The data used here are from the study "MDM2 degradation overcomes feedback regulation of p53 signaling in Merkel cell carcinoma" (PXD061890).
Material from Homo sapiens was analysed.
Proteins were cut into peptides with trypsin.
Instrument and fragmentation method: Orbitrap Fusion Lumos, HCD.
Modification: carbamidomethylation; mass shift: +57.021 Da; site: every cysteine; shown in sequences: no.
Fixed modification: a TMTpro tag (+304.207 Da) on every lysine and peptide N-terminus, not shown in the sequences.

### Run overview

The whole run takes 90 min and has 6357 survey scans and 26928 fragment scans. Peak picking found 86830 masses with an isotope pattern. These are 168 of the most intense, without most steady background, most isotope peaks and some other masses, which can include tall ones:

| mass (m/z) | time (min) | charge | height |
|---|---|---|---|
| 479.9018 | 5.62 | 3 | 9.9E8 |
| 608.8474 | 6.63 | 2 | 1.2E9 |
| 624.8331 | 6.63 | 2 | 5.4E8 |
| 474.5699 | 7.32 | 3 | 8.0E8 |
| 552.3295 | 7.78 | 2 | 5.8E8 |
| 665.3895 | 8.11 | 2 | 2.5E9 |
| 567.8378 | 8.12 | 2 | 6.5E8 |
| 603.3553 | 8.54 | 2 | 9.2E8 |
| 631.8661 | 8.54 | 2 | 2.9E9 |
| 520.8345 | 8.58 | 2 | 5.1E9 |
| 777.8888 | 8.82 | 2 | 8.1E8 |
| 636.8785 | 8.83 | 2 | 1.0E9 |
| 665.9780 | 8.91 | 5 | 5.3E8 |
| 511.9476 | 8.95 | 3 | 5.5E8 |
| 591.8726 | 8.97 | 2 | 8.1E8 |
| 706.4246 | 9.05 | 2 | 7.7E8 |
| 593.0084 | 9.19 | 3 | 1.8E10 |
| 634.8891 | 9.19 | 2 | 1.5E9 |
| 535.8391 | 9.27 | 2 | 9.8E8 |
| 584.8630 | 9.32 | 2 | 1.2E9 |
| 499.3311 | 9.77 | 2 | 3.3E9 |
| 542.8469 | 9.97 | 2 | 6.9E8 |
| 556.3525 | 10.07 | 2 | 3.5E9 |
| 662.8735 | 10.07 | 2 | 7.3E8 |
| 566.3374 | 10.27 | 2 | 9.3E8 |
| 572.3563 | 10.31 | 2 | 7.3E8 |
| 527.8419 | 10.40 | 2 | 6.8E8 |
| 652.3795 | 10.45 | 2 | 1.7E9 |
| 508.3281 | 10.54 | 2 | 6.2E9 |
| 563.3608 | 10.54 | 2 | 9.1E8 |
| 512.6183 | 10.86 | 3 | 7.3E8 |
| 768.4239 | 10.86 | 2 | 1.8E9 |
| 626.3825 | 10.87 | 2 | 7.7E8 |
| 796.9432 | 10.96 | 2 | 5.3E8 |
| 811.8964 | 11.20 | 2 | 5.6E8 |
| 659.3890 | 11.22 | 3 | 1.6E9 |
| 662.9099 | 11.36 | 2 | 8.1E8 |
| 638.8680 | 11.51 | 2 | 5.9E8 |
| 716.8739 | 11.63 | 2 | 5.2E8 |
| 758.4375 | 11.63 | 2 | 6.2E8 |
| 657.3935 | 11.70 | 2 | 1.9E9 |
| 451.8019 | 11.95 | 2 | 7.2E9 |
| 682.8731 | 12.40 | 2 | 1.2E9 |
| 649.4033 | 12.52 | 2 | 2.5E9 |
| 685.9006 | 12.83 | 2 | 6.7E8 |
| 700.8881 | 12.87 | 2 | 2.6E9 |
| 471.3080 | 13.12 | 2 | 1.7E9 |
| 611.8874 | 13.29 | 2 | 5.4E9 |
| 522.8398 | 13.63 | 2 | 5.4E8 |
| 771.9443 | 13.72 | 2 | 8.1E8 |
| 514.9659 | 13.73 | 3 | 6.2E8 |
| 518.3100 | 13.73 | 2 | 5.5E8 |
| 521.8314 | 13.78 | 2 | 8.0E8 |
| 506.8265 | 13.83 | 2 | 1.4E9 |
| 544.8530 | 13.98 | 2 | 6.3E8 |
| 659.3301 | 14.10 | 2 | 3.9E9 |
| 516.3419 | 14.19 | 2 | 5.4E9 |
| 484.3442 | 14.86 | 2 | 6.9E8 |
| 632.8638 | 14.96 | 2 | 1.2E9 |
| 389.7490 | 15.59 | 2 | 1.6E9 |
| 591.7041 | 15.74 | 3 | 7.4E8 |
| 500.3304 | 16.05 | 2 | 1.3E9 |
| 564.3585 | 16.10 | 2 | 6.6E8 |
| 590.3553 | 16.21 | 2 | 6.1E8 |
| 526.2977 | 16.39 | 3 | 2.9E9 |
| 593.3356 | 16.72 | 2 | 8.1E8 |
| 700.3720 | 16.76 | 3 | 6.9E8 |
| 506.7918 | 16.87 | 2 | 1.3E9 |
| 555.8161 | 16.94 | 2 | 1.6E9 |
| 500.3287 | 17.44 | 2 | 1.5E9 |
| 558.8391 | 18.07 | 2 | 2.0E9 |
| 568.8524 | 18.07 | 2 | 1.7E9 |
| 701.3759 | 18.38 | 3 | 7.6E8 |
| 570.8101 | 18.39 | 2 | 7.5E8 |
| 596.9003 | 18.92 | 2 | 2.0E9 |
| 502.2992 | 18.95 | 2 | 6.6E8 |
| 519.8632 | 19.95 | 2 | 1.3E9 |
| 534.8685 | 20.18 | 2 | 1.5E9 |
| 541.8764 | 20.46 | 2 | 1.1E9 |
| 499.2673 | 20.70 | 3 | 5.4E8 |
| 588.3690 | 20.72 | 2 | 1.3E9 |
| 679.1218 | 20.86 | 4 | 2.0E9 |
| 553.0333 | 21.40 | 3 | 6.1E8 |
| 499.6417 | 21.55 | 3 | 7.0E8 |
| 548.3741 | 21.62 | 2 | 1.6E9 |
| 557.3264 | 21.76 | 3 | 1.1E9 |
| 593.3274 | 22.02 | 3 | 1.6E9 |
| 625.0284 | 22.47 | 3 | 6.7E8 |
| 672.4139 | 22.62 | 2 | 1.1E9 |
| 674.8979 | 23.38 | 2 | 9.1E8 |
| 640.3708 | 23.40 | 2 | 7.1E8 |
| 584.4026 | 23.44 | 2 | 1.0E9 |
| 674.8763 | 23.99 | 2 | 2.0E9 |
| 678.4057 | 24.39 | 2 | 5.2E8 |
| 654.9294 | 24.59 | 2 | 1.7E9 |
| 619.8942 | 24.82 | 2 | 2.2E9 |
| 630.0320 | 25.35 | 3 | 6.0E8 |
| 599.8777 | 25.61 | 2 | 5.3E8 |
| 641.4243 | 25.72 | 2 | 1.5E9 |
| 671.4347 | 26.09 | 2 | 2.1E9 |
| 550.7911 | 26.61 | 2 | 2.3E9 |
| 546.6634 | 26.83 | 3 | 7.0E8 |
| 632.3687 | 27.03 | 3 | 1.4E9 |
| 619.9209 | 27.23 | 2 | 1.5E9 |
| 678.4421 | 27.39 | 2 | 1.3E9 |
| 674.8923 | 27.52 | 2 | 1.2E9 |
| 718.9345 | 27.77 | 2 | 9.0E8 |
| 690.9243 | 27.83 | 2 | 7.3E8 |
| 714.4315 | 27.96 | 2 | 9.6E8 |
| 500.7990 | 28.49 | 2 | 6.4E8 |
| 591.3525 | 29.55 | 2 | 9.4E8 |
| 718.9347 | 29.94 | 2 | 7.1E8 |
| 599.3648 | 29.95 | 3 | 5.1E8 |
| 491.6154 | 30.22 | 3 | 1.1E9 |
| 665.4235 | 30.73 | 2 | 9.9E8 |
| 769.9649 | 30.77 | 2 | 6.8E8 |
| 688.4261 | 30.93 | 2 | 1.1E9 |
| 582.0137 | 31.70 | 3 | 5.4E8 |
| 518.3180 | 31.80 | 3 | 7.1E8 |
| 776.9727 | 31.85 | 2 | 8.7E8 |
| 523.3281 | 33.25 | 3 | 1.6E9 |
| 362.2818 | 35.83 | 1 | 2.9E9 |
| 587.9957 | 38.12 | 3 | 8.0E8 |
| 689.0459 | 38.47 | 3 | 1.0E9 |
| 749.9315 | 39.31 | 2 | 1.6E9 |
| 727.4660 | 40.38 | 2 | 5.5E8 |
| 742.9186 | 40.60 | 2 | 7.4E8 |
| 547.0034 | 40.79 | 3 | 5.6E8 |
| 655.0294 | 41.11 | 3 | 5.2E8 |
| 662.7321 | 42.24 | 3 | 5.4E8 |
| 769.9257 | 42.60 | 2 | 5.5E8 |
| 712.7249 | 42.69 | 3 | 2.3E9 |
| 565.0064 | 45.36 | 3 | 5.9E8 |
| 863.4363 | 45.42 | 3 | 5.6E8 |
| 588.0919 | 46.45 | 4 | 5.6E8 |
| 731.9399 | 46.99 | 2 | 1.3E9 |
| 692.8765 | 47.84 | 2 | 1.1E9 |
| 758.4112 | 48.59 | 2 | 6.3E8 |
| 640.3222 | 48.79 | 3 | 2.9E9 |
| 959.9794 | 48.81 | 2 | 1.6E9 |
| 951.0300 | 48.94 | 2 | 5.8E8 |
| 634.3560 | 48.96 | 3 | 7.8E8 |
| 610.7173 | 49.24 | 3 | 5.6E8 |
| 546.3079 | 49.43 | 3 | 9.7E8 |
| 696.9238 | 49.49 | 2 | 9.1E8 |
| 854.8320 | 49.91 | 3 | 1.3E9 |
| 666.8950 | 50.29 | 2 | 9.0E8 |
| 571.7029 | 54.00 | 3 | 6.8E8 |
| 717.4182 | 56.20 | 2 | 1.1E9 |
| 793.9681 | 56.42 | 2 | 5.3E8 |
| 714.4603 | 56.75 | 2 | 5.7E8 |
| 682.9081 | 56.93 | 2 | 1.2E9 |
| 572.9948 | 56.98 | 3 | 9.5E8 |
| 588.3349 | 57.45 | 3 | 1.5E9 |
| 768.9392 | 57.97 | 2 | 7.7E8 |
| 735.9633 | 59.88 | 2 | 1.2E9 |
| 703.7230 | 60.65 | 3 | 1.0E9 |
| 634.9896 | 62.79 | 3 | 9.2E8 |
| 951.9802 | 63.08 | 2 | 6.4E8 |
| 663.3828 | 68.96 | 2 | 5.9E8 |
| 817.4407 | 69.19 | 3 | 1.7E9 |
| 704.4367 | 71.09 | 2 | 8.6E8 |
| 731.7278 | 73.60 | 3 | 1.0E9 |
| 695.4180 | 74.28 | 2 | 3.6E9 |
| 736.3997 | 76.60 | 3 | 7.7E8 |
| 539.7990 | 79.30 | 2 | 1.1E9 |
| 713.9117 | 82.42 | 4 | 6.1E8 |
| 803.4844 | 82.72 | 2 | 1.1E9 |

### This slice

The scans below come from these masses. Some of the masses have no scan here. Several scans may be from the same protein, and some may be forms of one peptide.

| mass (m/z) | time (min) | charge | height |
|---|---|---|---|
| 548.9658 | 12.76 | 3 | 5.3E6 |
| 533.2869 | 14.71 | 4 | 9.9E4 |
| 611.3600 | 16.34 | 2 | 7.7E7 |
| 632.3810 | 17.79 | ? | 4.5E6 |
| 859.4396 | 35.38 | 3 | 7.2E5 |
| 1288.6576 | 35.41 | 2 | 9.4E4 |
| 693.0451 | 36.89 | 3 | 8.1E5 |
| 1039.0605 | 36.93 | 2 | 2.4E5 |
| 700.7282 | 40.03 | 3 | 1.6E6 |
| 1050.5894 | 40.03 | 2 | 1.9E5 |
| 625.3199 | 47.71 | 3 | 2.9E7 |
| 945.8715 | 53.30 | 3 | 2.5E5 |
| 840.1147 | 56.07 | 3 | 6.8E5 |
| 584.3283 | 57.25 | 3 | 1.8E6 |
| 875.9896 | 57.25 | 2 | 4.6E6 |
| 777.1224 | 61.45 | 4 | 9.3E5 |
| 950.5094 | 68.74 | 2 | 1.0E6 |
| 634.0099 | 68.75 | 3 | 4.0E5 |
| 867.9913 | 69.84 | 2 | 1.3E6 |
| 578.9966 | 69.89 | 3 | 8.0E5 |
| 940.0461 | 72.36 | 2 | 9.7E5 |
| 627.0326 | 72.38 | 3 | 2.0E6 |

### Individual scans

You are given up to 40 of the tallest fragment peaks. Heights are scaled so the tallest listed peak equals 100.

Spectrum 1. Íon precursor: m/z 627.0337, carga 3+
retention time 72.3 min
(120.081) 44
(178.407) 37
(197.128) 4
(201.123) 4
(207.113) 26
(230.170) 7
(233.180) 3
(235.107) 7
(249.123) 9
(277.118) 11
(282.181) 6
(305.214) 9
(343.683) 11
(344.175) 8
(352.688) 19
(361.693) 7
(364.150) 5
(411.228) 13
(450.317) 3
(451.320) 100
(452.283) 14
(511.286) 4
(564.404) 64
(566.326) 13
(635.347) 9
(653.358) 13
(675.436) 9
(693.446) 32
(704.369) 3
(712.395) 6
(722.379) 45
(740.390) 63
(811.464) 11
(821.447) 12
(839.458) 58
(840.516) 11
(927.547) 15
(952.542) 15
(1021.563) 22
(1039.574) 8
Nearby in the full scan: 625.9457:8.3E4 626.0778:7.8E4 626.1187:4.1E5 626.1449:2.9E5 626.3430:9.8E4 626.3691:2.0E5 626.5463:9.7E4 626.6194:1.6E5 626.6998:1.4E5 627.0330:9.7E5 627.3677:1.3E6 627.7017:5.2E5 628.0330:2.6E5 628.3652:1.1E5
Rank 1: FNSSVLSFEIK
Confidence in the match: 99%
Next best: none
Protein: TRAF-interacting protein with FHA domain-containing protein A (TIFA, Q96CG3)
Fragment annotation:
- imm F, 120.081
- int LS, 201.123
- int SF-28, 207.113
- int SF, 235.107
- int FE-28, 249.123
- int FE, 277.118
- cleaved tag, 305.214
- int SFE, 364.150
- y1, 451.320
- b1, 452.283
- y2, 564.404
- b2, 566.326
- b3-18, 635.347
- b3, 653.358
- y3-18, 675.436
- y3, 693.446
- a4, 712.395
- b4-18, 722.379
- b4, 740.390
- a5, 811.464
- b5-18, 821.447
- b5, 839.458
- y4, 840.516
- y5, 927.547
- b6, 952.542
- b7-18, 1021.563
- b7, 1039.574

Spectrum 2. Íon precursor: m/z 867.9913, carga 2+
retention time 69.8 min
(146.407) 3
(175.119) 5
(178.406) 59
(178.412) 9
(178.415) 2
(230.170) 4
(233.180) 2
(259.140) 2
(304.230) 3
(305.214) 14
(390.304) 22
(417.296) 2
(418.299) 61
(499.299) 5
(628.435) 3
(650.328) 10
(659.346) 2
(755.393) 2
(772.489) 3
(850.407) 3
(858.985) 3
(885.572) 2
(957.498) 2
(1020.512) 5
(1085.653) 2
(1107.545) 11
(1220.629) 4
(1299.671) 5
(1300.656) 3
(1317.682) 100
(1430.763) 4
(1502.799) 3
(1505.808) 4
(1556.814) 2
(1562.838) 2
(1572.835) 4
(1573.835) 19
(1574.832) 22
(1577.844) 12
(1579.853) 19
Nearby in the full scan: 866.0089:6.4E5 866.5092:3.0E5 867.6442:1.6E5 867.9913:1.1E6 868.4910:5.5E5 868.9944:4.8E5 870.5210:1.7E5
Rank 1: LPLSGLAESVGMTR
Confidence in the match: 99%
Next best: none
Protein: Centrosomal protein of 85 kDa (CEP85, Q6P2H3)
Fragment annotation:
- y1, 175.119
- y2-17, 259.140
- cleaved tag, 305.214
- a1, 390.304
- b1, 418.299
- b3, 628.435
- y6, 650.328
- y13^2, 659.346
- b5, 772.489
- y8, 850.407
- prec-18^2, 858.985
- b6, 885.572
- y10, 1020.512
- b8, 1085.653
- y11, 1107.545
- y12, 1220.629
- y13-18, 1299.671
- y13-17, 1300.656
- y13, 1317.682

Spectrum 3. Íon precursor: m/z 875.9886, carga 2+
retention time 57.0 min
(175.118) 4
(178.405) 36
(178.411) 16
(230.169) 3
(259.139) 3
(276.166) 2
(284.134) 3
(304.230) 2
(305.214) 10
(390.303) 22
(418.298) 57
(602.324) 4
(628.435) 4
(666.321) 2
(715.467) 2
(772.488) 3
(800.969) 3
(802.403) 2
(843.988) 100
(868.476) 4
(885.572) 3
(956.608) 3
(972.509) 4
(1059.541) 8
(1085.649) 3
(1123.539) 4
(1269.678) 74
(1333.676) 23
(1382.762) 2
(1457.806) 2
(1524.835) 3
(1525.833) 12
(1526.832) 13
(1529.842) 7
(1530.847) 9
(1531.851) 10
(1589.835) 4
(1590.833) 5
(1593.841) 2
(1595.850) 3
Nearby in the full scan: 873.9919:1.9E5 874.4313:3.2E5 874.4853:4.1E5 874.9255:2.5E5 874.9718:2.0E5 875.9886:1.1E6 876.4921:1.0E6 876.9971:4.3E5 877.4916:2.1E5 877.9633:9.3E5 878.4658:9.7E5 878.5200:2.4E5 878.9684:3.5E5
Relative to scan 2, the neutral mass is about 15.99 Da heavier. Recurring here: scan 2's b1, b3, b5, b6, b8 and y1. Shifted by that mass: scan 2's y6 to 666.321, y11 to 1123.539, y13 to 1333.676.
Rank 1: LPLSGLAESVGM[Oxidation]TR
Confidence in the match: 99%
Next best: none
Protein: Centrosomal protein of 85 kDa (CEP85, Q6P2H3)
Fragment annotation:
- y1, 175.118
- y2-17, 259.139
- y2, 276.166
- cleaved tag, 305.214
- a1, 390.303
- b1, 418.298
- y6-64, 602.324
- b3, 628.435
- y6, 666.321
- b4, 715.467
- b5, 772.488
- y8-64, 802.403
- prec-64^2, 843.988
- b6, 885.572
- b7, 956.608
- y10-64, 972.509
- y11-64, 1059.541
- b8, 1085.649
- y11, 1123.539
- y13-64, 1269.678
- y13, 1333.676
- b12-18, 1457.806

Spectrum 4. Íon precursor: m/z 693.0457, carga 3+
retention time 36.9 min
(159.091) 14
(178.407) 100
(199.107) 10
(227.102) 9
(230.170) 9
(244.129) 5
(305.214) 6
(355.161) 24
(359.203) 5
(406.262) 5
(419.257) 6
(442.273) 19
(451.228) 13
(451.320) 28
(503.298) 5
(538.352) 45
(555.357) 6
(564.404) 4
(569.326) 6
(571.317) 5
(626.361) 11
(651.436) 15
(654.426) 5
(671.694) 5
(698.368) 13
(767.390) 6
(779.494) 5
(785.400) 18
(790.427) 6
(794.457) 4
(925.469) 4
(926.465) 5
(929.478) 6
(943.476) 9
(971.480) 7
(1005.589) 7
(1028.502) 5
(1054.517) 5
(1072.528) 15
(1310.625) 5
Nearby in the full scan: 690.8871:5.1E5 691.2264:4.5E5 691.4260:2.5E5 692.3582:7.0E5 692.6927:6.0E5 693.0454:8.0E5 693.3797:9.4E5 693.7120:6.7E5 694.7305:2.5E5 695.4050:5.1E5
Rank 1: TYESWTPEQISK
Confidence in the match: 90%
Next best: none
Protein: Cytoplasmic dynein 2 heavy chain 1 (DYNC2H1, Q8NCM8)
Fragment annotation:
- imm W, 159.091
- int TP, 199.107
- int PE, 227.102
- cleaved tag, 305.214
- int PEQ, 355.161
- b1, 406.262
- y1, 451.320
- y6^2, 503.298
- y2, 538.352
- b2, 569.326
- y3, 651.436
- b3, 698.368
- b4-18, 767.390
- y4, 779.494
- b4, 785.400
- b5, 971.480
- y6, 1005.589
- b6-18, 1054.517
- b6, 1072.528

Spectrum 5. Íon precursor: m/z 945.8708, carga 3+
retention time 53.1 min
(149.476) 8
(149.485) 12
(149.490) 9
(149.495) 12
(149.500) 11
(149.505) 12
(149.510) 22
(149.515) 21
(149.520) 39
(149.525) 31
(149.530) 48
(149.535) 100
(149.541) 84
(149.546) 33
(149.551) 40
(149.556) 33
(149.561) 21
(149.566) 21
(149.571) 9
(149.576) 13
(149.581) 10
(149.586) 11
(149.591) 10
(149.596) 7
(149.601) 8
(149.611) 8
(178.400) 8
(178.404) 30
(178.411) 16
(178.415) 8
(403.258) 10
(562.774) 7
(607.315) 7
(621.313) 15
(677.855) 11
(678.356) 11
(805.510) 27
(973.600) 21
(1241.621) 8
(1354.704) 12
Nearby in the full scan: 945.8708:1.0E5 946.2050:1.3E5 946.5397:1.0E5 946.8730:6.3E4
Rank 1: NGPHSNSSGVLPLGLQPAPGLSK
Confidence in the match: 60%
Next best: none
Protein: Centrosomal protein of 85 kDa (CEP85, Q6P2H3), if the peptide is right
Fragment annotation:
- y5^2, 403.258
- b9-18^2, 562.774
- b10^2, 621.313
- b11^2, 677.855
- b11^2 M+1, 678.356
- y5, 805.510
- y7, 973.600
- b10, 1241.621
- b11, 1354.704

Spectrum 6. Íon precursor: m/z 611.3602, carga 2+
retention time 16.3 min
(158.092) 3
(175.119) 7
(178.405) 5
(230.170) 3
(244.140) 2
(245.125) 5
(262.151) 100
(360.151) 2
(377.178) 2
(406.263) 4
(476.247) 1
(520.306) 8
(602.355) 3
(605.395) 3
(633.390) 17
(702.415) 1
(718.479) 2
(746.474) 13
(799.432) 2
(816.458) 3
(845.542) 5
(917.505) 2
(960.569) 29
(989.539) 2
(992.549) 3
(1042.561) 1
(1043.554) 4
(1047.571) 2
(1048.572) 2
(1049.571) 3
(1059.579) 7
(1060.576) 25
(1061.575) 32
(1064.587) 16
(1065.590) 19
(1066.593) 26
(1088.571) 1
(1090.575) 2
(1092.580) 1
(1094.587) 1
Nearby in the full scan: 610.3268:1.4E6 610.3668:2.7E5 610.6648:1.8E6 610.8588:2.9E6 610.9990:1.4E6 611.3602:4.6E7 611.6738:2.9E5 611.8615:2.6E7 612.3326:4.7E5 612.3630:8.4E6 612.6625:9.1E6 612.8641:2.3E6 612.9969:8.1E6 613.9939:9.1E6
Rank 1: TNLIVDSR
Confidence in the match: 99%
Next best: none
Protein: TRAF-interacting protein with FHA domain-containing protein A (TIFA, Q96CG3)
Fragment annotation:
- y1-17, 158.092
- y1, 175.119
- y2-18, 244.140
- y2-17, 245.125
- y2, 262.151
- y3-17, 360.151
- y3, 377.178
- b1, 406.263
- y4, 476.247
- b2, 520.306
- prec-18^2, 602.355
- a3, 605.395
- b3, 633.390
- y6, 702.415
- a4, 718.479
- b4, 746.474
- y7-17, 799.432
- y7, 816.458
- b5, 845.542
- b6, 960.569

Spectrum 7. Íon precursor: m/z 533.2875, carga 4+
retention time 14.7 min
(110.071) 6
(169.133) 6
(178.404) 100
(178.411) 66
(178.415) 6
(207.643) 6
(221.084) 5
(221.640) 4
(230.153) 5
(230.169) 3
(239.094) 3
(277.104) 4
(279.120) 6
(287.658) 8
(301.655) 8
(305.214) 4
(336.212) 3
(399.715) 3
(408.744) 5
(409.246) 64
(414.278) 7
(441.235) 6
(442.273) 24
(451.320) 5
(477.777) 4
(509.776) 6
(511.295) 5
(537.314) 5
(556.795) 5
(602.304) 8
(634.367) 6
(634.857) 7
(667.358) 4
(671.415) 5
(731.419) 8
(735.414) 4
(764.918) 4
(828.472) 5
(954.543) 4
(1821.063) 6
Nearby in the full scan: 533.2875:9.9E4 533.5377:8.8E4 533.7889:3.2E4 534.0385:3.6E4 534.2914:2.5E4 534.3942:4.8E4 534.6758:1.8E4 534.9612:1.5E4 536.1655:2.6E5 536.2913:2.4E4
Rank 1: HCPVTVNPWHM[Oxidation]K
Confidence in the match: 99%
Next best: none
Protein: Kelch-like protein 2 (KLHL2, O95198)
Fragment annotation:
- imm H, 110.071
- b1^2, 221.640
- b2^2, 301.655
- cleaved tag, 305.214
- b4^2, 399.715
- a1, 414.278
- b5-18^2, 441.235
- b1, 442.273
- y1, 451.320
- y5-64^2, 477.777
- y5^2, 509.776
- b7^2, 556.795
- b2, 602.304
- y3-64, 671.415
- y3, 735.414
- y10^2, 764.918
- y5-64, 954.543

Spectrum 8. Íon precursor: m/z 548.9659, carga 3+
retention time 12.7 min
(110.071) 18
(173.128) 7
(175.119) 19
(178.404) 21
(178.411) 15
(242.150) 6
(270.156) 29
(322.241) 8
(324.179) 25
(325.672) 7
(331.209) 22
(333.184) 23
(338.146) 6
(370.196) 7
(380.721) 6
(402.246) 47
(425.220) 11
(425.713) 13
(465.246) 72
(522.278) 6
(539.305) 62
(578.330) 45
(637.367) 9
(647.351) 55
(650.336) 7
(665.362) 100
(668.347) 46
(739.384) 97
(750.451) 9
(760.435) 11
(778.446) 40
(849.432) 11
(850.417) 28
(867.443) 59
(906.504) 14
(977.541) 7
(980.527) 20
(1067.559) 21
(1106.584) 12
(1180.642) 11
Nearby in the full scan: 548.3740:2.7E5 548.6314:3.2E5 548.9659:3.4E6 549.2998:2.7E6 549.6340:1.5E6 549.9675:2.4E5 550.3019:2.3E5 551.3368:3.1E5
Rank 1: CVTIQRTLDGR plus a sodium ion in place of a proton (+21.982 Da), site not determined
Confidence in the match: 85%
Next best: none
Protein: Mothers against decapentaplegic homolog 4 (SMAD4, Q13485)
Fragment annotation:
- y1, 175.119
- int IQ, 242.150
- y6^2, 370.196
- y7-18^2, 425.220
- y7-17^2, 425.713
- b1, 465.246
- a3, 637.367
- b3-18, 647.351
- b3, 665.362
- y6, 739.384
- a4, 750.451
- b4-18, 760.435
- b4, 778.446
- y7-18, 849.432
- y7-17, 850.417
- y7, 867.443
- b5, 906.504
- y8, 980.527
- y10, 1180.642

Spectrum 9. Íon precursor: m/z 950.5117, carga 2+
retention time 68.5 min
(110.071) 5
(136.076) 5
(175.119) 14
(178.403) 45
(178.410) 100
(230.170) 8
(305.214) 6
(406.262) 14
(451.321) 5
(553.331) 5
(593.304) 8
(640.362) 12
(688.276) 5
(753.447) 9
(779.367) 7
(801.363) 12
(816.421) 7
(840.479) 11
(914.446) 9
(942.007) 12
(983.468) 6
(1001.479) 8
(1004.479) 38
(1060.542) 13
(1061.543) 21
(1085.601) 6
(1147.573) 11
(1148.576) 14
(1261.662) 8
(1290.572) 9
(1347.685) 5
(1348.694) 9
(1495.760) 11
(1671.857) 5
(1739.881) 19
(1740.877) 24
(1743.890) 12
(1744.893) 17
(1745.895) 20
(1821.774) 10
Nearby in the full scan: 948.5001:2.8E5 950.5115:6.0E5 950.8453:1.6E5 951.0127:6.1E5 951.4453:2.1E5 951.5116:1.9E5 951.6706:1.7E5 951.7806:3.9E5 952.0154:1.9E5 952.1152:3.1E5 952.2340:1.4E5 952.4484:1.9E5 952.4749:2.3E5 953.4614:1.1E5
Rank 1: TFSLSPFPSLASGER
Confidence in the match: 99%
Next best: none
Protein: Homeobox protein cut-like 2 (CUX2, O14529)
Fragment annotation:
- y1, 175.119
- cleaved tag, 305.214
- b1, 406.262
- b2, 553.331
- b3, 640.362
- b4, 753.447
- y8, 816.421
- b5, 840.479
- y10, 1060.542
- y11, 1147.573
- y11 M+1, 1148.576
- y13, 1347.685

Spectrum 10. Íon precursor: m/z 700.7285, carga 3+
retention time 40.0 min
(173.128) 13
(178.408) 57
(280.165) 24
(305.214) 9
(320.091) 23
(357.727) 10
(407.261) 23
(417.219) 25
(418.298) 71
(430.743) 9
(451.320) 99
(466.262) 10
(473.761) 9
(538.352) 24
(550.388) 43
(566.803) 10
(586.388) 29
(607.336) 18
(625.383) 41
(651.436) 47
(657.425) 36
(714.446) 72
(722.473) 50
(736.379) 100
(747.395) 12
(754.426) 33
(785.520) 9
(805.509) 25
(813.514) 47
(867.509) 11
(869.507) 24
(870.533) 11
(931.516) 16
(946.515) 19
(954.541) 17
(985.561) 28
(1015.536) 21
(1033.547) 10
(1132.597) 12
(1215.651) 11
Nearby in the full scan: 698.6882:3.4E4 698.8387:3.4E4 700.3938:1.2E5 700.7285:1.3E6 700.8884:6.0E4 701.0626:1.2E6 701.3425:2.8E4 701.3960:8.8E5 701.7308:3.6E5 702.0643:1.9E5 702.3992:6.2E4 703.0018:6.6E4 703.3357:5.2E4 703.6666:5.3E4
Rank 1: SSQEPLSLSLESSK
Confidence in the match: 99%
Next best: none
Protein: Homeobox protein cut-like 2 (CUX2, O14529)
Fragment annotation:
- cleaved tag, 305.214
- y1, 451.320
- y2, 538.352
- b3, 607.336
- y3, 625.383
- b4, 736.379
- y4, 754.426
- y5, 867.509
- b6, 946.515
- y6, 954.541
- b7-18, 1015.536
- b7, 1033.547
- b9-18, 1215.651

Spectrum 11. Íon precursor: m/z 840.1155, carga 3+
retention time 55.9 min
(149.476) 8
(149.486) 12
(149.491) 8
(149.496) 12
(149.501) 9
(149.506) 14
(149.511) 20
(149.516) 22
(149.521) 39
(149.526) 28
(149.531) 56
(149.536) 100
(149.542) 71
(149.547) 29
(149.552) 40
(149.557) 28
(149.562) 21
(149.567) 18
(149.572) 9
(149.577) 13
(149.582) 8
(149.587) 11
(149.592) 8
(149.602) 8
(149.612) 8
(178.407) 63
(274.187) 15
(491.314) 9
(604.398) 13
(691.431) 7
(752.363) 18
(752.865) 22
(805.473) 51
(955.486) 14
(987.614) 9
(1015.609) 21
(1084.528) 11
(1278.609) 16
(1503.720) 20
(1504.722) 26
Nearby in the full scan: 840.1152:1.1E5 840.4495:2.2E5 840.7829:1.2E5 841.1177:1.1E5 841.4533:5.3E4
Rank 1: SVLSGGPLPQGHEFELYEVR
Confidence in the match: 90%
Next best: none
Protein: Carbonic anhydrase-related protein (CA8, P35219)
Fragment annotation:
- y2, 274.187
- b2, 491.314
- b3, 604.398
- b4, 691.431
- y12^2, 752.363
- y12^2 M+1, 752.865
- b6, 805.473
- y7, 955.486
- a8, 987.614
- b8, 1015.609
- y8, 1084.528
- y10, 1278.609
- y12, 1503.720
- y12 M+1, 1504.722

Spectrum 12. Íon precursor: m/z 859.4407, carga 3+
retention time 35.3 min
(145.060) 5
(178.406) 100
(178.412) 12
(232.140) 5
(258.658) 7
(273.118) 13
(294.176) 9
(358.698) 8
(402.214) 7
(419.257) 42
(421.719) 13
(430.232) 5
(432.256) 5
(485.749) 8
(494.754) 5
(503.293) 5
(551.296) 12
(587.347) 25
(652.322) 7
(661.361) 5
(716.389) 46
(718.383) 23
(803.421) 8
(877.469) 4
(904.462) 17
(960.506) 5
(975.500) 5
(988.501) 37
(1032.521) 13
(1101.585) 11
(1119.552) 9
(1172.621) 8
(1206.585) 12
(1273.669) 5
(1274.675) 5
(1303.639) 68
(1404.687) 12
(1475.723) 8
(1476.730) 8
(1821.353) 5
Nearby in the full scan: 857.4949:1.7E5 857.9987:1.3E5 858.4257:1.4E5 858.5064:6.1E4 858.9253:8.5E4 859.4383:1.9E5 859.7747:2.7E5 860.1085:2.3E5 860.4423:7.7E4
Rank 1: NPAESGQLATPSSGAWGSAASLGR
Confidence in the match: 99%
Next best: none
Protein: Proline-rich transmembrane protein 3 (PRRT3, Q5FWE3)
Fragment annotation:
- int SG, 145.060
- y2, 232.140
- int SGQ, 273.118
- b1, 419.257
- y4, 432.256
- y5, 503.293
- b3, 587.347
- y14^2, 652.322
- y7, 661.361
- b4, 716.389
- y8, 718.383
- b5, 803.421
- y9, 904.462
- a7, 960.506
- y10, 975.500
- b7, 988.501
- y11, 1032.521
- b8, 1101.585
- y12, 1119.552
- b9, 1172.621
- y13, 1206.585
- b10, 1273.669
- b10 M+1, 1274.675
- y14, 1303.639
- y15, 1404.687
- y16, 1475.723
- y16 M+1, 1476.730

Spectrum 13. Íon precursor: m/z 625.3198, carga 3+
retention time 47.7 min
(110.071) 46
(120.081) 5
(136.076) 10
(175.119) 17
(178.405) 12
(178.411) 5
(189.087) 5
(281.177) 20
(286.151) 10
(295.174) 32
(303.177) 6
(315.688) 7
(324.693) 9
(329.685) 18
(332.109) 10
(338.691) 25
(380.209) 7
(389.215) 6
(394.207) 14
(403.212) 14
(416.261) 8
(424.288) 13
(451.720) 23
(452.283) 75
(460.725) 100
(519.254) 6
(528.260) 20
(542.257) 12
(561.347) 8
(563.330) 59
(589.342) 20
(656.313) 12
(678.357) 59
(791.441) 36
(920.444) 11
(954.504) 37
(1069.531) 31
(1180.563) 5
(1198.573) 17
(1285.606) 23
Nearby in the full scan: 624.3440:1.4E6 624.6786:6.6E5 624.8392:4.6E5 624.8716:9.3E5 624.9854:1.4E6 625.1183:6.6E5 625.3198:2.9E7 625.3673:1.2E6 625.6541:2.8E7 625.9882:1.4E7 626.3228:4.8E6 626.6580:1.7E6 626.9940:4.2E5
Rank 1: FHSEDYIDFLQR
Confidence in the match: 99%
Next best: none
Protein: Histone deacetylase 3 (HDAC3, O15379)
Fragment annotation:
- imm H, 110.071
- imm F, 120.081
- imm Y, 136.076
- y1, 175.119
- y2-17, 286.151
- b2^2, 295.174
- y2, 303.177
- b3-18^2, 329.685
- int SED, 332.109
- b3^2, 338.691
- b4-18^2, 394.207
- b4^2, 403.212
- y3, 416.261
- a1, 424.288
- b5-18^2, 451.720
- b1, 452.283
- b5^2, 460.725
- b6^2, 542.257
- a2, 561.347
- y4, 563.330
- b2, 589.342
- b8^2, 656.313
- y5, 678.357
- y6, 791.441
- b5, 920.444
- y7, 954.504
- y8, 1069.531
- y9-18, 1180.563
- y9, 1198.573
- y10, 1285.606

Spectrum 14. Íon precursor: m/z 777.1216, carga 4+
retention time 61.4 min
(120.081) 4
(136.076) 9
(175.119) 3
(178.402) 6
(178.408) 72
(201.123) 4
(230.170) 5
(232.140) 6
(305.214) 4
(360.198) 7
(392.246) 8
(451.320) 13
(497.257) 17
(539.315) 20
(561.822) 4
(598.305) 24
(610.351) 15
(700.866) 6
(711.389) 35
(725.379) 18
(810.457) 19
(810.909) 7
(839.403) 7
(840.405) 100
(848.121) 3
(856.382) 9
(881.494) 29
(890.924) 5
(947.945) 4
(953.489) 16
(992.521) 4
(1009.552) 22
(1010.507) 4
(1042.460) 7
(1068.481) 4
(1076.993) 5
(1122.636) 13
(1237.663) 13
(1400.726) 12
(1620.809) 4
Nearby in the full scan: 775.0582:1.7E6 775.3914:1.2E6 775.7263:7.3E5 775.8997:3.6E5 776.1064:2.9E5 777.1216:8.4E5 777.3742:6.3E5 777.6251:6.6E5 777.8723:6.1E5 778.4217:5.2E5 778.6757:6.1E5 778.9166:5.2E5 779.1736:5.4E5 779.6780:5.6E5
Rank 1: unassigned

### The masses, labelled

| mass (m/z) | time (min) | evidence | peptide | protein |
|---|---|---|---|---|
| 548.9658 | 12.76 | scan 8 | CVTIQRTLDGR with a sodium ion in place of a proton (+21.982 Da) (unlocalised) | SMAD4 |
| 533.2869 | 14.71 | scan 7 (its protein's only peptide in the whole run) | HCPVTVNPWHM[Oxidation]K | KLHL2 (rests on one peptide) |
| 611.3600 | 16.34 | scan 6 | TNLIVDSR | TIFA |
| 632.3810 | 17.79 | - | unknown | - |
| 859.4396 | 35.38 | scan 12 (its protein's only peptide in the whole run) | NPAESGQLATPSSGAWGSAASLGR | PRRT3 (rests on one peptide) |
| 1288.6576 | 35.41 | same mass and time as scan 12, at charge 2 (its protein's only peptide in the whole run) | NPAESGQLATPSSGAWGSAASLGR | PRRT3 (rests on one peptide) |
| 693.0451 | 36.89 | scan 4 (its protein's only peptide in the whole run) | TYESWTPEQISK | DYNC2H1 (rests on one peptide) |
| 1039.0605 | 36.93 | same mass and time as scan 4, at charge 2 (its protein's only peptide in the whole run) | TYESWTPEQISK | DYNC2H1 (rests on one peptide) |
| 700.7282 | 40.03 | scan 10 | SSQEPLSLSLESSK | CUX2 |
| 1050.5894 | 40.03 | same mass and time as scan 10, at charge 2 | SSQEPLSLSLESSK | CUX2 |
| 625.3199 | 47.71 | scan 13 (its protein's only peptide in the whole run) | FHSEDYIDFLQR | HDAC3 (rests on one peptide) |
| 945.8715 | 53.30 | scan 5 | NGPHSNSSGVLPLGLQPAPGLSK (uncertain) | CEP85, if the peptide is right |
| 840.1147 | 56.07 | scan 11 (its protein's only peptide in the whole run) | SVLSGGPLPQGHEFELYEVR | CA8 (rests on one peptide) |
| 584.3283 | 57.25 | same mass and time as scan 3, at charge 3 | LPLSGLAESVGM[Oxidation]TR | CEP85 |
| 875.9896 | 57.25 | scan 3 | LPLSGLAESVGM[Oxidation]TR | CEP85 |
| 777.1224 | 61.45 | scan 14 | unknown | - |
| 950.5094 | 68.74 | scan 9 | TFSLSPFPSLASGER | CUX2 |
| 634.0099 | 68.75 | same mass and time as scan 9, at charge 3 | TFSLSPFPSLASGER | CUX2 |
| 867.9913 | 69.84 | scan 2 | LPLSGLAESVGMTR | CEP85 |
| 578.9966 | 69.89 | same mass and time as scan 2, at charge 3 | LPLSGLAESVGMTR | CEP85 |
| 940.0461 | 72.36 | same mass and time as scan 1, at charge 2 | FNSSVLSFEIK | TIFA |
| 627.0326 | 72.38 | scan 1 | FNSSVLSFEIK | TIFA |

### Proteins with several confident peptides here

- Scans 1 and 6: 2 peptides of TRAF-interacting protein with FHA domain-containing protein A (TIFA, Q96CG3). These scans cover residues 78-88 and 94-101 of its 184 residues.
- Scans 9 and 10: 2 peptides of Homeobox protein cut-like 2 (CUX2, O14529). These scans cover residues 475-489 and 997-1010 of its 1486 residues.